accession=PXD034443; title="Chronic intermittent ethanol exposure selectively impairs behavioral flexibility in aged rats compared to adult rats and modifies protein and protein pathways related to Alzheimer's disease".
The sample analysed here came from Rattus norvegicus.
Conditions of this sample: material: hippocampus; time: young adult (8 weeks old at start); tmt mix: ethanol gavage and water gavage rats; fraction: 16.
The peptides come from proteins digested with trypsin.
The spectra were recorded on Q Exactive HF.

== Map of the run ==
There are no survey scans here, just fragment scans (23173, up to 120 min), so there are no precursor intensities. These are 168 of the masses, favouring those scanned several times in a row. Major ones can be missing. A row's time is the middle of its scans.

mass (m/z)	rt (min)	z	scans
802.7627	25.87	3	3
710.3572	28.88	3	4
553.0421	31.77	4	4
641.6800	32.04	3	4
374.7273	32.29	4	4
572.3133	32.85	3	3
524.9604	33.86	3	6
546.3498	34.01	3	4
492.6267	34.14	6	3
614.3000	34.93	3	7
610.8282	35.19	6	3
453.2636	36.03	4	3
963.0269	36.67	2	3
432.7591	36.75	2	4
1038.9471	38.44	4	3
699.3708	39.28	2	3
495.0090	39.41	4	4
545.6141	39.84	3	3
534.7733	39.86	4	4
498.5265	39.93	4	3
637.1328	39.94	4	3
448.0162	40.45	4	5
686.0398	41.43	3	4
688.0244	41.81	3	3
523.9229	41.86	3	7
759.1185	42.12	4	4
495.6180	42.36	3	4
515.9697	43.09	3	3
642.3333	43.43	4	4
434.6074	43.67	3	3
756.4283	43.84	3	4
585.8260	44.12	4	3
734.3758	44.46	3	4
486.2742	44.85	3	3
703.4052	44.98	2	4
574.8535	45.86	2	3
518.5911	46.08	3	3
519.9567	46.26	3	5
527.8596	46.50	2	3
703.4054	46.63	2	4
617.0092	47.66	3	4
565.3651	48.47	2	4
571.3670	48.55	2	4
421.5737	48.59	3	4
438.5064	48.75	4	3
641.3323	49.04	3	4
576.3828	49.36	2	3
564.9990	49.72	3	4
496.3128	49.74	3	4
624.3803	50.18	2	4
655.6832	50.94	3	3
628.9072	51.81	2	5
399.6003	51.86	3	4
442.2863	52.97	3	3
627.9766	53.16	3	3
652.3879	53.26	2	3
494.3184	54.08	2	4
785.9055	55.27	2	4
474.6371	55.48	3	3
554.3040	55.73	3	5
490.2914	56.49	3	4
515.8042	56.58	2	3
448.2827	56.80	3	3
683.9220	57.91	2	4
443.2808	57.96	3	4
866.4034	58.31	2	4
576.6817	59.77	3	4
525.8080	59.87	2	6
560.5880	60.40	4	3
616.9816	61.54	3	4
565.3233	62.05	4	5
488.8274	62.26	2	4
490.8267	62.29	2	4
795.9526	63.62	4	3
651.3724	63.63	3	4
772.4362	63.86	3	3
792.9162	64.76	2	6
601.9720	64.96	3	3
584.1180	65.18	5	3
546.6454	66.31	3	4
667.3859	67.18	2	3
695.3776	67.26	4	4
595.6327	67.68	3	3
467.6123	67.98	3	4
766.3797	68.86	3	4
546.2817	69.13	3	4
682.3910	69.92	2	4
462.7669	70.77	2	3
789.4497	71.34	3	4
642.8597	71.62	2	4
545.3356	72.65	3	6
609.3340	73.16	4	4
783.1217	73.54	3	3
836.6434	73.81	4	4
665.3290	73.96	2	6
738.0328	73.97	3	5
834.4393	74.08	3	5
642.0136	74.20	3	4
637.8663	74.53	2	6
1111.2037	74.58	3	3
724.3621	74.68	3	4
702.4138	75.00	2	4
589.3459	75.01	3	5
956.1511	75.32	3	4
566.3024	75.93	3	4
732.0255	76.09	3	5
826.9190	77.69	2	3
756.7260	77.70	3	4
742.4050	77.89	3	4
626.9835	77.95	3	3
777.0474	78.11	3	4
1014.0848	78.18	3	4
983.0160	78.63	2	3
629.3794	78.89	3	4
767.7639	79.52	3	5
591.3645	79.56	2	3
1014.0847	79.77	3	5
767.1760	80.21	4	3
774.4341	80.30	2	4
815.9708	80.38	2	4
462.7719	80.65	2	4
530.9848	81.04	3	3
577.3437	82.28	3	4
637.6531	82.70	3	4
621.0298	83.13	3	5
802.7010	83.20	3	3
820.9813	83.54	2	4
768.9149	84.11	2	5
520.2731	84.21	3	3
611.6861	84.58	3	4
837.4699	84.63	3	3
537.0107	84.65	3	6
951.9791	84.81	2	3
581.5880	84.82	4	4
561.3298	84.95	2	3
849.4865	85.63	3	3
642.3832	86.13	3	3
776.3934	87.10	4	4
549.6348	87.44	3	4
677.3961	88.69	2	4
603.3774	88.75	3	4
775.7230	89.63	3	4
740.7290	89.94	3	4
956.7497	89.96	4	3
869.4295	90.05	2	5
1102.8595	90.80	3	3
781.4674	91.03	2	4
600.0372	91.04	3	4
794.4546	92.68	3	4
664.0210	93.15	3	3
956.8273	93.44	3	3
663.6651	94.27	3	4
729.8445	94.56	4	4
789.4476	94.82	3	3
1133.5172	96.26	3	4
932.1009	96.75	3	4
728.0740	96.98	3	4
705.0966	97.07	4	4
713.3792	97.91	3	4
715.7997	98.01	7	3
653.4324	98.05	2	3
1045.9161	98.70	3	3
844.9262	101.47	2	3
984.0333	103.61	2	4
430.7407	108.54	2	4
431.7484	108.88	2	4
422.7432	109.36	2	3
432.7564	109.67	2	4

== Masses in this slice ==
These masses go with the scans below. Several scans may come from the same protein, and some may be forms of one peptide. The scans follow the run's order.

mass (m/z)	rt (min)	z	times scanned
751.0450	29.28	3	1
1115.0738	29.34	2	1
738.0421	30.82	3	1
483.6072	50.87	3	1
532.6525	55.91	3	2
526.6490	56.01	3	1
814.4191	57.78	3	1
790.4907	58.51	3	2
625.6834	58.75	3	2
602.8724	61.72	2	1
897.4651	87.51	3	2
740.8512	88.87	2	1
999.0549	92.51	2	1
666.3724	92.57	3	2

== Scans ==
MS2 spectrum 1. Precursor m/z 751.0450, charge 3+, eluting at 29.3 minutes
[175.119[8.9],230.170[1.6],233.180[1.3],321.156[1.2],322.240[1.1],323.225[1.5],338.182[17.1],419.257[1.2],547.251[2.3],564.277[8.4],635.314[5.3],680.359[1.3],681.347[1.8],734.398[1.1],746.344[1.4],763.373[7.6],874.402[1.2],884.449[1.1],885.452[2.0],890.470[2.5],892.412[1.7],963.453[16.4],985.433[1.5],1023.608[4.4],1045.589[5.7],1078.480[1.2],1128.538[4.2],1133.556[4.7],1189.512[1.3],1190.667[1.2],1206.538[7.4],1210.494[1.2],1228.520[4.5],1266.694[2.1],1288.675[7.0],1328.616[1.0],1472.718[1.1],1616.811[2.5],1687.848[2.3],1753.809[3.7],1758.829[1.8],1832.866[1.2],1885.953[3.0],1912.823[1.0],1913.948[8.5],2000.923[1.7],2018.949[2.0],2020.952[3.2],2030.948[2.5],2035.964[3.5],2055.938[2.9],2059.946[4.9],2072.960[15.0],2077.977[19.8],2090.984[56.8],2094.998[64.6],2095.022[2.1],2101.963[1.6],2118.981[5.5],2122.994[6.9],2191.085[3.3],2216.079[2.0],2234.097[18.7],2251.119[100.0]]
Proposed peptide: [TMTpro]-NGK[TMTpro]DQDAEQAPEYR, carrying a sodium ion in place of a proton (+21.982 Da) at an undetermined site (very likely, 90%)
Source protein: Myelin-oligodendrocyte glycoprotein (Mog, Q63345)
Fragment annotation: 2251.119 [p], 338.182 [y2], 963.453 [y8], 175.119 [y1], 1913.948 [b12], 564.277 [y4], 763.373 [y6], 1206.538 [y10], 1288.675 [b6], 1045.589 [b4], 635.314 [y5], 1885.953 [a12], 1616.811 [b9], 547.251 [y4-17], 1687.848 [b10], 1758.829 [y12-17], 892.412 [y7], 746.344 [y6-17], 680.359 [b7^2+], 1189.512 [y10-17], 874.402 [y7-18], 419.257 [b1], 1832.866 [y13], 1078.480 [y9], 321.156 [y2-17], 884.449 [b11-17^2+]

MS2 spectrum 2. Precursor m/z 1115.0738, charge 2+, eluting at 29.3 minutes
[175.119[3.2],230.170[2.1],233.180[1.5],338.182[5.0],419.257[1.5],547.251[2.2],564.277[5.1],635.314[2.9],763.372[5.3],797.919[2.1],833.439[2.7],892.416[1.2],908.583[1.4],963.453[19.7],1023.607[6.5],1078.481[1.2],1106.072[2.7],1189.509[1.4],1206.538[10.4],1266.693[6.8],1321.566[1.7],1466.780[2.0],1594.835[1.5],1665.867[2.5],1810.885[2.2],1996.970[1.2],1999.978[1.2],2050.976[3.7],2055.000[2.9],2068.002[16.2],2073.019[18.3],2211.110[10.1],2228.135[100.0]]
Relative to scan 1, the neutral mass is about 21.98 Da lighter. The peaks in common include that scan's y2, y4, y5, y6, y7, y8, y9 and y10. Moved by the same mass: that scan's b4 to 1023.607, b6 to 1266.693, b9 to 1594.835, b10 to 1665.867, y13 to 1810.885.
Proposed peptide: [TMTpro]-NGK[TMTpro]DQDAEQAPEYR (near certain, 99%)
Source protein: Myelin-oligodendrocyte glycoprotein (Mog, Q63345)
Fragment annotation: 963.453 [y8], 1206.538 [y10], 1266.693 [b6], 1023.607 [b4], 763.372 [y6], 564.277 [y4], 338.182 [y2], 175.119 [y1], 635.314 [y5], 1106.072 [p-18^2+], 833.439 [b10^2+], 1665.867 [b10], 1810.885 [y13], 547.251 [y4-17], 797.919 [b9^2+], 1466.780 [b8], 1321.566 [y11], 1594.835 [b9], 419.257 [b1], 908.583 [b3], 1189.509 [y10-17], 892.416 [y7], 1078.481 [y9]

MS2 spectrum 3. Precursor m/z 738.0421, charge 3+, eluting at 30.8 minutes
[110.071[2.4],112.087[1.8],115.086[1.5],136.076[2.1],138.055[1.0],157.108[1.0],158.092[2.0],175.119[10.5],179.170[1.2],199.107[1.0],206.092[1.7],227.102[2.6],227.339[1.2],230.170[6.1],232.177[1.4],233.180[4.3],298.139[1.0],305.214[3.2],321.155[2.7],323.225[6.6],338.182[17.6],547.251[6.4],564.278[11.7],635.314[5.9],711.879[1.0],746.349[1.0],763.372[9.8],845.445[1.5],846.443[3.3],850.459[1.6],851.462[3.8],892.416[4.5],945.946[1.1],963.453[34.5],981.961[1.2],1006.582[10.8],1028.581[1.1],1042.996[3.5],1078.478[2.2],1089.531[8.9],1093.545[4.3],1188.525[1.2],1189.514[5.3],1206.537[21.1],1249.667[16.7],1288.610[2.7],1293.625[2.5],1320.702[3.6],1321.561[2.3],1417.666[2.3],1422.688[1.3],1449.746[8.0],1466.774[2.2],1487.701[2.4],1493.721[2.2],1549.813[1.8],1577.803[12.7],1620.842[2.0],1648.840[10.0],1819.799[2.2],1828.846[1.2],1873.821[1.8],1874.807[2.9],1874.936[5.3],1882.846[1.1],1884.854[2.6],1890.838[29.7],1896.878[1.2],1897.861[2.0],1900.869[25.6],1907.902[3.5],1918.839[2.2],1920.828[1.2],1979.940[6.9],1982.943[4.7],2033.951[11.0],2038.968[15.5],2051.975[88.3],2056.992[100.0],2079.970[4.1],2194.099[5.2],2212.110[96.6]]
Relative to scan 2, this peptide measures about 17.03 Da lighter. Recurring here: that scan's y4, y5, y6, y7, y8, y9, y10 and y11. Shifted by that mass: scan 2's b4 to 1006.582, b6 to 1249.667, b8 to 1449.746, b9 to 1577.803, b10 to 1648.840.
Proposed peptide: [TMTpro]-N[Ammonia-loss]GK[TMTpro]DQDAEQAPEYR (likely, 75%)
Source protein: Myelin-oligodendrocyte glycoprotein (Mog, Q63345), if the peptide is right
Fragment annotation: 2212.110 [p], 963.453 [y8], 1206.537 [y10], 338.182 [y2], 1249.667 [b6], 1577.803 [b9], 564.278 [y4], 1006.582 [b4], 175.119 [y1], 1648.840 [b10], 763.372 [y6], 1449.746 [b8], 547.251 [y4-17], 635.314 [y5], 1189.514 [y10-17], 1874.936 [b12], 892.416 [y7], 1320.702 [b7], 305.214 [cleaved tag], 321.155 [y2-17], 1321.561 [y11], 1078.478 [y9], 136.076 [immonium Y], 158.092 [y1-17], 1620.842 [a10], 112.087 [immonium R-17], 1549.813 [a9], 1188.525 [y10-18], 157.108 [y1-18], 298.139 [int(APE)], 746.349 [y6-17]

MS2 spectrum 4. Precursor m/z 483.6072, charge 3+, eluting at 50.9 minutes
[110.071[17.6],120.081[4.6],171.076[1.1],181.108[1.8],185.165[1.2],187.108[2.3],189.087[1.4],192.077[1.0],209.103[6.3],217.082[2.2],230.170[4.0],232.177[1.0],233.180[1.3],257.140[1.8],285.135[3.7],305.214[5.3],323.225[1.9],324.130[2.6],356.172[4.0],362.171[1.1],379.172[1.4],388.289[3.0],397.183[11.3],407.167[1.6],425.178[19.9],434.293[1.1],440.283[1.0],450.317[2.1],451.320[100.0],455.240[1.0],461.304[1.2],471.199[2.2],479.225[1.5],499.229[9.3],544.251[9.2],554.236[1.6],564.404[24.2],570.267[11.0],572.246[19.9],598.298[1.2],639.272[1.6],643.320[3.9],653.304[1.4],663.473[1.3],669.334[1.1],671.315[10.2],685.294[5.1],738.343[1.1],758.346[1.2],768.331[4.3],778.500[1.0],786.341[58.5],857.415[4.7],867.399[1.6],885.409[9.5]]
Proposed peptide: TDAHFVDVIK[TMTpro] (near certain, 99%)
Source protein: Adenylate cyclase type 9 (Adcy9, M0R5U4)
Fragment annotation: 451.320 [y1], 786.341 [b7], 564.404 [y2], 425.178 [b4], 572.246 [b5], 110.071 [immonium H], 397.183 [a4], 671.315 [b6], 885.409 [b8], 499.229 [int(HFVD)], 544.251 [a5], 209.103 [int(AH)], 305.214 [cleaved tag], 857.415 [a8], 120.081 [immonium F], 768.331 [b7-18], 356.172 [int(AHF)], 643.320 [a6], 285.135 [int(HF)], 324.130 [int(DAH)], 471.199 [int(DAHF)], 217.082 [b2], 181.108 [int(AH-28)], 257.140 [int(HF-28)], 867.399 [b8-18], 554.236 [b5-18], 407.167 [b4-18], 189.087 [a2], 653.304 [b6-18], 663.473 [y3], 758.346 [a7], 434.293 [y1-17], 362.171 [int(FVD)], 455.240 [int(AHFV)], 778.500 [y4]

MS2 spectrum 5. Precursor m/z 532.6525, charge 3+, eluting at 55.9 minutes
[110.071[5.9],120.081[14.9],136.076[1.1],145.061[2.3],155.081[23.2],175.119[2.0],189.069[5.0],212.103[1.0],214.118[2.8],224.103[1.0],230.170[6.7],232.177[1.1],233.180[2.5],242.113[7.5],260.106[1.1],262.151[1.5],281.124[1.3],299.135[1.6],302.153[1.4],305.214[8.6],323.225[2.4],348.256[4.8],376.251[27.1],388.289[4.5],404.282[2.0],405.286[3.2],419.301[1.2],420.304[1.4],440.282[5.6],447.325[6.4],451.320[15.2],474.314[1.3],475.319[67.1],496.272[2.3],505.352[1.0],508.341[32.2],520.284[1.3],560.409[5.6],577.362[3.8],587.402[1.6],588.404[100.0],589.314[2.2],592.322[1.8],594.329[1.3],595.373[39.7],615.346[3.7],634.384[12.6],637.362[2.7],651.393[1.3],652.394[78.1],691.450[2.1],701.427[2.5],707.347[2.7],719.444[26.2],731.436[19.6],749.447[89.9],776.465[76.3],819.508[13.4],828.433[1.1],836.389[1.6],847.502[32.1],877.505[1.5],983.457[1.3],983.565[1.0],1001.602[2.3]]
Proposed peptide: [TMTpro]-AVIMGAPGSGK[TMTpro] (near certain, 99%)
Source protein: GTP:AMP phosphotransferase AK3, mitochondrial (Ak3, P29411)
Fragment annotation: 588.404 [b3], 749.447 [y5], 652.394 [y4], 776.465 [b5], 475.319 [b2], 595.373 [y3], 508.341 [y2], 847.502 [b6], 376.251 [b1], 719.444 [b4], 155.081 [int(PG)], 731.436 [y5-18], 451.320 [y1], 819.508 [a6], 634.384 [y4-18], 305.214 [cleaved tag], 242.113 [int(PGS)], 447.325 [a2], 560.409 [a3], 189.069 [int(MG)], 348.256 [a1], 577.362 [y3-18], 701.427 [b4-18], 145.061 [int(GS)], 691.450 [a4], 299.135 [int(PGSG)], 877.505 [y7], 302.153 [int(IMG)], 260.106 [int(MGA)], 224.103 [int(PGS-18)], 983.565 [b8-18]

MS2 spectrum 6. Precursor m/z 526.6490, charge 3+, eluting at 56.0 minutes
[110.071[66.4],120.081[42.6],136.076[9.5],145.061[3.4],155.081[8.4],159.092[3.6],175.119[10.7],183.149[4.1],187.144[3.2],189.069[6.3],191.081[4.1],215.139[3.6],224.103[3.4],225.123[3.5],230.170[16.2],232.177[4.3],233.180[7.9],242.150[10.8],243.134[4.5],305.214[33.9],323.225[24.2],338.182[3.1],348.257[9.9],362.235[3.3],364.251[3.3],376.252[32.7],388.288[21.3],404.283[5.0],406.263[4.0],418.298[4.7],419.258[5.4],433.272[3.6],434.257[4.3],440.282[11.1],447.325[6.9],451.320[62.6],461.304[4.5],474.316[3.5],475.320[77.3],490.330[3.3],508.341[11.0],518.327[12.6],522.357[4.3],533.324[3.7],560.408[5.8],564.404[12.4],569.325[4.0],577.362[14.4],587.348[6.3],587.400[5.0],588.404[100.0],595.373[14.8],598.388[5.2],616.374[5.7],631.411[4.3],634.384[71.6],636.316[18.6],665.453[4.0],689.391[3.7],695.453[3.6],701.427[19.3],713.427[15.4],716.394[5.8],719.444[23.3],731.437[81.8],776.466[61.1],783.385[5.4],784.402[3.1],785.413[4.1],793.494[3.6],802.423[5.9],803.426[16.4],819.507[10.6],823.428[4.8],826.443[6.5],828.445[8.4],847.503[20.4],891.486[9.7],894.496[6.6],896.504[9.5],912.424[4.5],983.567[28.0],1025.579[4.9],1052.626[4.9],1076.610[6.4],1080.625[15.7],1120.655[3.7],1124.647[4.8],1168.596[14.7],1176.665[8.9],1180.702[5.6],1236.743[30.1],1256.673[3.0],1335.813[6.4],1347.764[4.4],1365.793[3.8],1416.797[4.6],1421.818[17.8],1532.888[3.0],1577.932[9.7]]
Relative to scan 5, the neutral mass is about 18.01 Da lighter. Recurring here: scan 5's b1, b2, b3, b4, b5, b6, y1 and y2. Shifted by that mass: that scan's y3 to 577.362, y4 to 634.384, y5 to 731.437.
Proposed peptide: [TMTpro]-AVIMGAPGS[Dehydrated]GK[TMTpro] (likely, 65%)
Source protein: GTP:AMP phosphotransferase AK3, mitochondrial (Ak3, P29411), if the peptide is right
Fragment annotation: 588.404 [b3], 731.437 [y5], 475.320 [b2], 634.384 [y4], 451.320 [y1], 776.466 [b5], 305.214 [cleaved tag], 376.252 [b1], 983.567 [b8-18], 719.444 [b4], 847.503 [b6], 701.427 [b4-18], 713.427 [y5-18], 577.362 [y3], 508.341 [y2], 819.507 [a6], 348.257 [a1], 1577.932 [p], 155.081 [int(PG)], 447.325 [a2], 189.069 [int(MG)], 560.408 [a3], 616.374 [y4-18], 224.103 [int(PGS[Dehydrated])], 490.330 [y2-18]

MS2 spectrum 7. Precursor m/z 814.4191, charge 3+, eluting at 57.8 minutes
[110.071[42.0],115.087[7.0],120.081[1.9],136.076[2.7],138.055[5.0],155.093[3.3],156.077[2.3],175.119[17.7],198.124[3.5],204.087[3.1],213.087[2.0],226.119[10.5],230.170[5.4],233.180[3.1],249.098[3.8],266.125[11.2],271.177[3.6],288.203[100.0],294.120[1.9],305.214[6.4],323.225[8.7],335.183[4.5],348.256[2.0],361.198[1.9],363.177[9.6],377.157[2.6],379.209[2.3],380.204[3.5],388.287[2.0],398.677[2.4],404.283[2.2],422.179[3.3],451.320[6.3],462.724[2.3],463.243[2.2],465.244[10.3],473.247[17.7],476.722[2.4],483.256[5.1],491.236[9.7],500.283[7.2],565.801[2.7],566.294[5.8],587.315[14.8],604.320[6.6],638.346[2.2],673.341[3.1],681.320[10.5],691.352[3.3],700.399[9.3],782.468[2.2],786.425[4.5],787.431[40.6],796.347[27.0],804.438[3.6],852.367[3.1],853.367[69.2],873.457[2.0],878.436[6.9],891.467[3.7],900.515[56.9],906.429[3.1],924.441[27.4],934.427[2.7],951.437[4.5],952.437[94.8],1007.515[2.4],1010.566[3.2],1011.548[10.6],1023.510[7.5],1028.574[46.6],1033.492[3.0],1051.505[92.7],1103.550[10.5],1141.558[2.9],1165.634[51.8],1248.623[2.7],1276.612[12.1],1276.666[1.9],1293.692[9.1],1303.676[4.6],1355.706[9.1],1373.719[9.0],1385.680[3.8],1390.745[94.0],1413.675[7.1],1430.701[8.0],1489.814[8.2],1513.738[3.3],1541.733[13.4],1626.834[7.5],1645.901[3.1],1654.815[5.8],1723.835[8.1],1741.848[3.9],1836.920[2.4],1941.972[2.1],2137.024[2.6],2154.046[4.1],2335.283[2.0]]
Proposed peptide: [TMTpro]-C[Carbamidomethyl]TDN[Deamidated]GVVPQHQLSISPDIR (near certain, 99%)
Source protein: Adenylate cyclase type 9 (Adcy9, M0R5U4)
Fragment annotation: 288.203 [y2], 952.437 [b6], 1390.745 [y12], 1051.505 [b7], 853.367 [b5], 900.515 [y8], 1165.634 [y10], 1028.574 [y9], 110.071 [immonium H], 787.431 [y7], 924.441 [a6], 796.347 [b4], 175.119 [y1], 587.315 [y5], 1541.733 [b11], 1276.612 [b9], 266.125 [int(QH)], 1011.548 [y9-17], 681.320 [b3], 226.119 [int(PQ)], 465.244 [b1], 491.236 [int(PQHQ)], 363.177 [int(PQH)], 700.399 [y6], 1293.692 [y11], 1373.719 [y12-17], 1489.814 [y13], 1723.835 [b13-18], 1023.510 [a7], 500.283 [y4], 1413.675 [b10], 604.320 [int(PQHQL)], 305.214 [cleaved tag], 566.294 [b2], 1654.815 [b12], 483.256 [y4-17], 786.425 [y14-17^2+], 2154.046 [b17], 1741.848 [b13], 1385.680 [a10], 271.177 [y2-17], 198.124 [int(PQ-28)], 1513.738 [a11], 691.352 [int(PQHQLS)], 1010.566 [y9-18], 1645.901 [y15], 1033.492 [b7-18], 934.427 [b6-18], 1248.623 [a9], 2137.024 [b17-17], 1836.920 [b14-18], 379.209 [int(HQL)], 638.346 [y11-18^2+], 1941.972 [b15], 213.087 [int(PD)], 1276.666 [y11-17]

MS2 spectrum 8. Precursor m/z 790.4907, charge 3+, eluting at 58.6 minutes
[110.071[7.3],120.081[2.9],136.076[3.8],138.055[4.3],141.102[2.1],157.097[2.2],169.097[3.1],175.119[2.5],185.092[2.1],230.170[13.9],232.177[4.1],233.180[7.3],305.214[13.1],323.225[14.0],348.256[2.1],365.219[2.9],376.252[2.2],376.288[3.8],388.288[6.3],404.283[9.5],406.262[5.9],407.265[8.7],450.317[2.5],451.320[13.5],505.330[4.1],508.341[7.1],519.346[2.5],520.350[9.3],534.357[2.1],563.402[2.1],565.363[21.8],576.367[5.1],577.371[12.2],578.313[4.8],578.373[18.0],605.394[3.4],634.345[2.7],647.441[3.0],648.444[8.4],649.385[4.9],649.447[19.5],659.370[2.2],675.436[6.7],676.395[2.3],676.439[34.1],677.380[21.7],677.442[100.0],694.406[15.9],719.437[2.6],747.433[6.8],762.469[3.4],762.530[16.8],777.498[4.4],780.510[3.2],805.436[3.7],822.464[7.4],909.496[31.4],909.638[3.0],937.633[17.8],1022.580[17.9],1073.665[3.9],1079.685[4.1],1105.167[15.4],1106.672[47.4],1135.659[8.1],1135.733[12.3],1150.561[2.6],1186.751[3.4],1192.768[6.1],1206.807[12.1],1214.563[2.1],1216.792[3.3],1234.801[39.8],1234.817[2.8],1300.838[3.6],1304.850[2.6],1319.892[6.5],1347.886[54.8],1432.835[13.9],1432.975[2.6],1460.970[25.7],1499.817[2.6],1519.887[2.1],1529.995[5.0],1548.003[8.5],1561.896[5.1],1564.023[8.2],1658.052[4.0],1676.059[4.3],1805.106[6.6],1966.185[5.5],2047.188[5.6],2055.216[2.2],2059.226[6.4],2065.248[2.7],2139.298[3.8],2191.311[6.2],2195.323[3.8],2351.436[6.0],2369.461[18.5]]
Proposed peptide: [TMTpro]-VTK[TMTpro]PTVIISQEGGK[TMTpro] (near certain, 99%)
Source protein: Fatty acid-binding protein, brain (Fabp7, P55051)
Fragment annotation: 1347.886 [b7], 1234.801 [b6], 909.496 [y6], 1460.970 [b8], 565.363 [y3], 677.380 [y4-17], 2369.461 [p], 1022.580 [y7], 937.633 [b3], 694.406 [y4], 1432.835 [y11], 451.320 [y1], 305.214 [cleaved tag], 1135.733 [b5], 1206.807 [a6], 404.283 [b1], 1548.003 [b9], 1135.659 [y8], 822.464 [y5], 508.341 [y2], 1805.106 [b11], 1319.892 [a7], 1966.185 [y13], 1529.995 [b9-18], 1676.059 [b10], 505.330 [b2], 1658.052 [b10-18], 376.288 [a1], 805.436 [y5-17], 1216.792 [b6-18], 909.638 [a3], 1432.975 [a8], 676.395 [y4-18]

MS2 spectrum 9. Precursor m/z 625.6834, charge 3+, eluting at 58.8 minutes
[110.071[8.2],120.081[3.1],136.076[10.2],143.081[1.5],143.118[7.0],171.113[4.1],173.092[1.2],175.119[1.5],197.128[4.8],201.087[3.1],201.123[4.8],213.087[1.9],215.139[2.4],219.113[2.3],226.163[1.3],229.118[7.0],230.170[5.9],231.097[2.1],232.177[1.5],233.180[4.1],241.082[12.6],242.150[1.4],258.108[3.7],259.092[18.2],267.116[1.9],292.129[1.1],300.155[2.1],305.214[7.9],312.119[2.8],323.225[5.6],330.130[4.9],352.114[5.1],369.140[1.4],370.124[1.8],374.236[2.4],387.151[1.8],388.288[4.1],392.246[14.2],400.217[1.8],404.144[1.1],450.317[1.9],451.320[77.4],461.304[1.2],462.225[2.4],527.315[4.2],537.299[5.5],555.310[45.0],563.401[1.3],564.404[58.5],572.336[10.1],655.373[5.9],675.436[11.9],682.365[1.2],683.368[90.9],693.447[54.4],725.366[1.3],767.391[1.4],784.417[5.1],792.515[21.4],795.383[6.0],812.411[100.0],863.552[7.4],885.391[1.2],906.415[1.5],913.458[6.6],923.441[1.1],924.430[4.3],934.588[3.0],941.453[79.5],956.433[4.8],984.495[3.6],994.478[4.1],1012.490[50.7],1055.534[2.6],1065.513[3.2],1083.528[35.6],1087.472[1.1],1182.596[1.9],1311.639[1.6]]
Proposed peptide: [TMTpro]-SYQEEAAVELK[TMTpro] (near certain, 99%)
Source protein: Myelin-oligodendrocyte glycoprotein (Mog, Q63345)
Fragment annotation: 812.411 [b4], 683.368 [b3], 941.453 [b5], 451.320 [y1], 564.404 [y2], 693.447 [y3], 1012.490 [b6], 555.310 [b2], 1083.528 [b7], 792.515 [y4], 259.092 [int(EE)], 392.246 [b1], 241.082 [int(EE-18)], 675.436 [y3-18], 136.076 [immonium Y], 305.214 [cleaved tag], 863.552 [y5], 143.118 [int(AV-28)], 229.118 [int(VE)], 913.458 [a5], 795.383 [b4-17], 655.373 [a3], 537.299 [b2-18], 784.417 [a4], 330.130 [int(EEA)], 201.123 [int(VE-28)], 924.430 [b5-17], 527.315 [a2], 171.113 [int(AV)], 994.478 [b6-18], 258.108 [int(QE)], 984.495 [a6], 1065.513 [b7-18], 201.087 [int(EA)], 934.588 [y6], 312.119 [int(EEA-18)], 1055.534 [a7], 231.097 [int(EE-28)], 300.155 [int(AVE)], 1182.596 [b8], 387.151 [int(QEE)], 1311.639 [b9], 143.081 [int(AA)], 242.150 [int(AAV)], 369.140 [int(QEE-18)], 226.163 [y1^2+], 173.092 [int(EA-28)], 923.441 [b5-18], 292.129 [int(YQ)]

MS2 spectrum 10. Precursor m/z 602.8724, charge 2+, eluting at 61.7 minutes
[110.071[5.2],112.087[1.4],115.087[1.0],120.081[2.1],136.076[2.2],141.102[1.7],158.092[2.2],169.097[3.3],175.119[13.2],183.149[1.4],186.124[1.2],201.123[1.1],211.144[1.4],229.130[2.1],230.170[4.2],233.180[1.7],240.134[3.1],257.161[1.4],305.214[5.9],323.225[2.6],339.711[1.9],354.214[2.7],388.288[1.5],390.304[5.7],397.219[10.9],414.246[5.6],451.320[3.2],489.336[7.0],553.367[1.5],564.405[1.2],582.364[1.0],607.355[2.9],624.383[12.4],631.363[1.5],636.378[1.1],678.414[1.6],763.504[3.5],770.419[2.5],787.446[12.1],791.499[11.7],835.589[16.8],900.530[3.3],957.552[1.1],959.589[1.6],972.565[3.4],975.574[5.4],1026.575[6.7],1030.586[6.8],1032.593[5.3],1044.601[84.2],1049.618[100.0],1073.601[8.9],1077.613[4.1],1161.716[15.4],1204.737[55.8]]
Proposed peptide: [TMTpro]-LYPLPAAR (near certain, 99%)
Source protein: DnaJ homolog subfamily B member 14 (Dnajb14, A6HW09)
Fragment annotation: 1204.737 [p], 175.119 [y1], 624.383 [y6], 787.446 [y7], 791.499 [b4], 397.219 [y4-17], 305.214 [cleaved tag], 390.304 [a1], 414.246 [y4], 763.504 [a4], 607.355 [y6-17], 770.419 [y7-17], 158.092 [y1-17], 136.076 [immonium Y], 229.130 [y2-17], 678.414 [b3], 959.589 [b6], 553.367 [a2], 112.087 [immonium R-17]

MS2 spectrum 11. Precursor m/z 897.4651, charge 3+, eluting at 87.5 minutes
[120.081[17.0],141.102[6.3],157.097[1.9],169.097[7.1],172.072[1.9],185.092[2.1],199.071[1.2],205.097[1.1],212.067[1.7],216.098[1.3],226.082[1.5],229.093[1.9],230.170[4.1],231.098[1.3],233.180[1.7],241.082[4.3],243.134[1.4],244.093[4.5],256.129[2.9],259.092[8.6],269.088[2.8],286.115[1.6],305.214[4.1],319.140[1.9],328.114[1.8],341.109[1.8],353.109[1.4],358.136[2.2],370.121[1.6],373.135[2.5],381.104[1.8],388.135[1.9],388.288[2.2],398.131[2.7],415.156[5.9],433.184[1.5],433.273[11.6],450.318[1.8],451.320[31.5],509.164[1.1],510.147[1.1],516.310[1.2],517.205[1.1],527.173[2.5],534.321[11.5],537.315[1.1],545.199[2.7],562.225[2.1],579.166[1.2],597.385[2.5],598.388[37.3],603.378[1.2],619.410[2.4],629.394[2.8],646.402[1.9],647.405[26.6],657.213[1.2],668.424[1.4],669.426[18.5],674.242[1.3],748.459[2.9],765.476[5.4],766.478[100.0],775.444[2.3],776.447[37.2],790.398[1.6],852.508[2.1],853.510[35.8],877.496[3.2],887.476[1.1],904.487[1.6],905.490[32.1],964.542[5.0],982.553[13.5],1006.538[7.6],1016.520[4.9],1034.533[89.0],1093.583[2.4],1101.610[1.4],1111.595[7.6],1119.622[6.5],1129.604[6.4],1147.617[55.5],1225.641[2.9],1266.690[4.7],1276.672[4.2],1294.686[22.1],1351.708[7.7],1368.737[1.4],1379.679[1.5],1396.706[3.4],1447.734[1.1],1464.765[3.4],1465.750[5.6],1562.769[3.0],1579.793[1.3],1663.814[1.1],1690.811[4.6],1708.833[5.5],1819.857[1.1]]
Proposed peptide: [TMTpro]-QTLEEELFGNNEESPAFK[TMTpro] (near certain, 99%)
Source protein: RAP1 GTPase activating protein 2 (Rap1gap2, A0A8I6AMZ1)
Fragment annotation: 766.478 [y4], 1034.533 [b6], 1147.617 [b7], 598.388 [y2], 776.447 [b4], 853.510 [y5], 905.490 [b5], 451.320 [y1], 647.405 [b3], 1294.686 [b8], 669.426 [y3], 120.081 [immonium F], 982.553 [y6], 433.273 [b1], 534.321 [b2], 259.092 [int(EE)], 1351.708 [b9], 1006.538 [a6], 1111.595 [y7], 169.097 [int(PA)], 1119.622 [a7], 1129.604 [b7-18], 141.102 [int(PA-28)], 415.156 [int(GNNE)], 1465.750 [b10], 1708.833 [b12], 964.542 [y6-18], 1016.520 [b6-18], 1266.690 [a8], 1690.811 [b12-18], 244.093 [int(NE)], 241.082 [int(EE-18)], 1276.672 [b8-18], 305.214 [cleaved tag], 1396.706 [y10], 877.496 [a5], 1562.769 [b11-17], 1225.641 [y8], 256.129 [int(SPA)], 629.394 [b3-18], 373.135 [int(NEE)], 619.410 [a3], 1093.583 [y7-18], 358.136 [int(NNE)], 185.092 [int(SP)], 172.072 [int(GN)], 229.093 [int(NN)], 319.140 [int(FGN)], 388.135 [int(EEE)], 157.097 [int(SP-28)], 370.121 [int(EEE-18)], 286.115 [int(GNN)], 1379.679 [y10-17], 226.082 [int(NE-18)], 433.184 [int(FGNN)], 243.134 [int(LE)], 1579.793 [b11], 216.098 [int(NE-28)], 231.098 [int(EE-28)], 516.310 [b2-18], 205.097 [int(FG)], 1819.857 [b13-18], 887.476 [b5-18], 1447.734 [b10-18]

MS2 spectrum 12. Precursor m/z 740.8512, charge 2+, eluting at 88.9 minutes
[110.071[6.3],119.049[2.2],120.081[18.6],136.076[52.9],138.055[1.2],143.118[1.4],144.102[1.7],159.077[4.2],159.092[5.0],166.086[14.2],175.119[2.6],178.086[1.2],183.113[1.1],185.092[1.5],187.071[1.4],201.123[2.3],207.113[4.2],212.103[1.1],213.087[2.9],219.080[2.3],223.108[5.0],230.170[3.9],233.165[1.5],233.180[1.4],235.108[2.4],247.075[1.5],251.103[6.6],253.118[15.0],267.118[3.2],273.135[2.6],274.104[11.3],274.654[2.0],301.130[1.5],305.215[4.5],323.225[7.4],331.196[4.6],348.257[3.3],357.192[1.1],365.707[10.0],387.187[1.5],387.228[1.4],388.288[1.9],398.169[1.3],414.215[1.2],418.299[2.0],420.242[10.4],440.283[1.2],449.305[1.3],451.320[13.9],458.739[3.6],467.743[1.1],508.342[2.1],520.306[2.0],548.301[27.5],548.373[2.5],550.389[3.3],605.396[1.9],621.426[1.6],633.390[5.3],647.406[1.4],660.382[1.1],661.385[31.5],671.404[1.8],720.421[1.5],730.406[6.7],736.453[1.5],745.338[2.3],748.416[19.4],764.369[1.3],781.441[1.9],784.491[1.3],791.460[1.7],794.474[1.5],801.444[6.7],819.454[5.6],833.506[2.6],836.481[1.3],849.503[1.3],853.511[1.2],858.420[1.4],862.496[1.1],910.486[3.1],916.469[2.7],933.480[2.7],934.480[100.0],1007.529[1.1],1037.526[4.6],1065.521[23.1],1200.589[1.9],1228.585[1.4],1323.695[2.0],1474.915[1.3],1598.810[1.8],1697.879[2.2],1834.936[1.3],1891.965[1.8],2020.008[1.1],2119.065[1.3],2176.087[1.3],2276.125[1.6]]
Proposed peptide: [TMTpro]-DQLSADMYSF (near certain, 99%)
Source protein: Rho GTPase-activating protein 44 (Arhgap44, F1LQX4)
Fragment annotation: 934.480 [b6], 136.076 [immonium Y], 661.385 [b3], 548.301 [b2], 1065.521 [b7], 748.416 [b4], 120.081 [immonium F], 253.118 [y2], 166.086 [y1], 274.104 [int(SAD)], 420.242 [b1], 730.406 [b4-18], 801.444 [b5-18], 251.103 [int(YS)], 819.454 [b5], 633.390 [a3], 223.108 [int(YS-28)], 1037.526 [a7], 305.215 [cleaved tag], 159.077 [int(SA)], 916.469 [b6-18], 235.108 [y2-18], 219.080 [int(DM-28)], 201.123 [int(LS)], 520.306 [a2], 1200.589 [a8], 791.460 [a5], 387.187 [int(LSAD)], 720.421 [a4], 247.075 [int(DM)], 1228.585 [b8], 187.071 [int(AD)], 398.169 [y3-18], 183.113 [int(LS-18)]

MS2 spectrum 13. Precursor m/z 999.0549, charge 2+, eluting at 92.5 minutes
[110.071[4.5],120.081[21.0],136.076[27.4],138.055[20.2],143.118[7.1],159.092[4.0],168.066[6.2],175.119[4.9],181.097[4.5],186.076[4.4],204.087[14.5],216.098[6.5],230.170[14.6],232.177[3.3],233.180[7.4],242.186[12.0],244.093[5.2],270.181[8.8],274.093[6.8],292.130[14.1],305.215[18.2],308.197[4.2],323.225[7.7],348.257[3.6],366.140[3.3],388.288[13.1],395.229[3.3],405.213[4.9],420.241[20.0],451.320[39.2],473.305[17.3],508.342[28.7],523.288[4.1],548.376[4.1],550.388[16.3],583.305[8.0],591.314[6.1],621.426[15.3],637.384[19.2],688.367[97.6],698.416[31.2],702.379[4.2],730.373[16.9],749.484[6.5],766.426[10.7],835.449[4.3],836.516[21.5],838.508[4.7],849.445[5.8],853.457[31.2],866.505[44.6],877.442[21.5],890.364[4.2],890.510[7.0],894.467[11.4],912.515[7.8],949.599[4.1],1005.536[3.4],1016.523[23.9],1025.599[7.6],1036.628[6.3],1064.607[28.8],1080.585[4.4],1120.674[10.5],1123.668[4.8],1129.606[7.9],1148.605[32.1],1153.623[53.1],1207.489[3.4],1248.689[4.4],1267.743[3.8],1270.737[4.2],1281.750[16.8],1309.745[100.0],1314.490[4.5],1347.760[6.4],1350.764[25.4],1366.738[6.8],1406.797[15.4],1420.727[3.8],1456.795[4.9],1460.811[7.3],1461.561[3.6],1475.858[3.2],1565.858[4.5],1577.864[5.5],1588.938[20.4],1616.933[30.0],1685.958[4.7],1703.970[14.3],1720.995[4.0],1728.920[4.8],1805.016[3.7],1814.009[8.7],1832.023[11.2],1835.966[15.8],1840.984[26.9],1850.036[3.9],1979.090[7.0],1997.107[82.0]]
Proposed peptide: [TMTpro]-DYFFK[TMTpro]PPISQF (near certain, 99%)
Source protein: Adenylate cyclase type 9 (Adcy9, M0R5U4)
Fragment annotation: 1309.745 [b5], 688.367 [y6], 1997.107 [p], 1616.933 [b8], 136.076 [immonium Y], 877.442 [b4], 120.081 [immonium F], 1588.938 [a8], 420.241 [b1], 305.215 [cleaved tag], 730.373 [b3], 1281.750 [a5], 1406.797 [b6], 1703.970 [b9], 1832.023 [b10], 1120.674 [y7], 1814.009 [b10-18], 583.305 [b2], 890.510 [int(YFFK[TMTpro])], 591.314 [y5], 849.445 [a4], 1577.864 [y10], 1685.958 [b9-18], 308.197 [int(PPI)], 702.379 [a3], 523.288 [int(PPISQ)], 1267.743 [y8], 395.229 [int(PPIS)]

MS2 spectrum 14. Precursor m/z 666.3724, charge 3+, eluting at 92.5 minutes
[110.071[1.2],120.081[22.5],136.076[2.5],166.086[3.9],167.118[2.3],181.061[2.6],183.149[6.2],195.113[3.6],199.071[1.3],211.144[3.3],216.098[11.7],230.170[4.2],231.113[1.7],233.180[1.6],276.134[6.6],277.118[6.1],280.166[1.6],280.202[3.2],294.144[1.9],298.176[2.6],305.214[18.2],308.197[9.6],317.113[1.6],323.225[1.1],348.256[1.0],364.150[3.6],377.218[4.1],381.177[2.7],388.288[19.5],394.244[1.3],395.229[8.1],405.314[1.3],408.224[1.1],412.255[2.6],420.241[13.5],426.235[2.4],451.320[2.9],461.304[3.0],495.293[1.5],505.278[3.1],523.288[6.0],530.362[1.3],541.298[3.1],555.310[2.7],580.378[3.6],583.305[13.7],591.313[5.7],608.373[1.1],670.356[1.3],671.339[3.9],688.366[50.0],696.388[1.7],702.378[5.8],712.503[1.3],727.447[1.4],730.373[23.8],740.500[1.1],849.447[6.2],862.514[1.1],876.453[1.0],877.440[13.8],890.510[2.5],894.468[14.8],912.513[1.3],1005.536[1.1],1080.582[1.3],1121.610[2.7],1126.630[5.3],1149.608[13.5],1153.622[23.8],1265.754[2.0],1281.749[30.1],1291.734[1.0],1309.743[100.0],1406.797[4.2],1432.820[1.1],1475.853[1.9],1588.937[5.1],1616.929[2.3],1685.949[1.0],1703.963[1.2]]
Same neutral mass as scan 13, in a different charge state and at about the same time. The peaks in common include that scan's b3, b4, b5, b6, b8, b9, y5 and y6.
Proposed peptide: [TMTpro]-DYFFK[TMTpro]PPISQF (near certain, 99%)
Source protein: Adenylate cyclase type 9 (Adcy9, M0R5U4)
Fragment annotation: 1309.743 [b5], 688.366 [y6], 1281.749 [a5], 730.373 [b3], 120.081 [immonium F], 305.214 [cleaved tag], 877.440 [b4], 583.305 [b2], 420.241 [b1], 216.098 [int(SQ)], 308.197 [int(PPI)], 395.229 [int(PPIS)], 276.134 [y2-18], 849.447 [a4], 183.149 [int(PI-28)], 277.118 [y2-17], 523.288 [int(PPISQ)], 702.378 [a3], 591.313 [y5], 1588.937 [a8], 1406.797 [b6], 166.086 [y1], 671.339 [y6-17], 195.113 [int(PP)], 580.378 [int(FK[TMTpro])], 364.150 [y3-17], 211.144 [int(PI)], 555.310 [a2], 381.177 [y3], 298.176 [int(PIS)], 136.076 [immonium Y], 890.510 [int(YFFK[TMTpro])], 426.235 [int(PISQ)], 167.118 [int(PP-28)], 1616.929 [b8], 294.144 [y2], 280.166 [int(PIS-18)], 727.447 [int(FFK[TMTpro])], 670.356 [y6-18], 530.362 [int(K[TMTpro]P)], 1703.963 [b9], 740.500 [int(K[TMTpro]PPI)], 1291.734 [b5-18], 1685.949 [b9-18]

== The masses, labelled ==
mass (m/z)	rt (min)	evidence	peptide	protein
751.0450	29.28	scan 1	[TMTpro]-NGK[TMTpro]DQDAEQAPEYR plus a sodium ion in place of a proton (+21.982 Da), site not determined	Mog
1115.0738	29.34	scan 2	[TMTpro]-NGK[TMTpro]DQDAEQAPEYR	Mog
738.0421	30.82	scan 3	[TMTpro]-N[Ammonia-loss]GK[TMTpro]DQDAEQAPEYR (uncertain)	Mog, if the peptide is right
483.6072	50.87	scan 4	TDAHFVDVIK[TMTpro]	Adcy9
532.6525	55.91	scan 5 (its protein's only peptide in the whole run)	[TMTpro]-AVIMGAPGSGK[TMTpro]	Ak3 (rests on one peptide)
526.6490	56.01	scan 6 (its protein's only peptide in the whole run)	[TMTpro]-AVIMGAPGS[Dehydrated]GK[TMTpro] (uncertain)	Ak3, if the peptide is right (rests on one peptide)
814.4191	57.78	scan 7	[TMTpro]-C[Carbamidomethyl]TDN[Deamidated]GVVPQHQLSISPDIR	Adcy9
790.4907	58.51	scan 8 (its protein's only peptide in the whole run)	[TMTpro]-VTK[TMTpro]PTVIISQEGGK[TMTpro]	Fabp7 (rests on one peptide)
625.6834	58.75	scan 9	[TMTpro]-SYQEEAAVELK[TMTpro]	Mog
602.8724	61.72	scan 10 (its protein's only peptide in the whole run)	[TMTpro]-LYPLPAAR	Dnajb14 (rests on one peptide)
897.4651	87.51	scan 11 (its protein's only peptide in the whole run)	[TMTpro]-QTLEEELFGNNEESPAFK[TMTpro]	Rap1gap2 (rests on one peptide)
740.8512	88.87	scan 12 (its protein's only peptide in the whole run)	[TMTpro]-DQLSADMYSF	Arhgap44 (rests on one peptide)
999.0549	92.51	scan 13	[TMTpro]-DYFFK[TMTpro]PPISQF	Adcy9
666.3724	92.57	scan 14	[TMTpro]-DYFFK[TMTpro]PPISQF	Adcy9

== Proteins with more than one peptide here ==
- Scans 1, 2 and 9: 2 peptides of Myelin-oligodendrocyte glycoprotein (Mog, Q63345). These scans cover residues 80-93 and 131-141 of its 245 residues. Scan 3 may belong here too.
- Scans 4, 7, 13 and 14: 3 peptides of Adenylate cyclase type 9 (Adcy9, M0R5U4). These scans cover residues 743-752, 759-769 and 1265-1283 of its 1373 residues.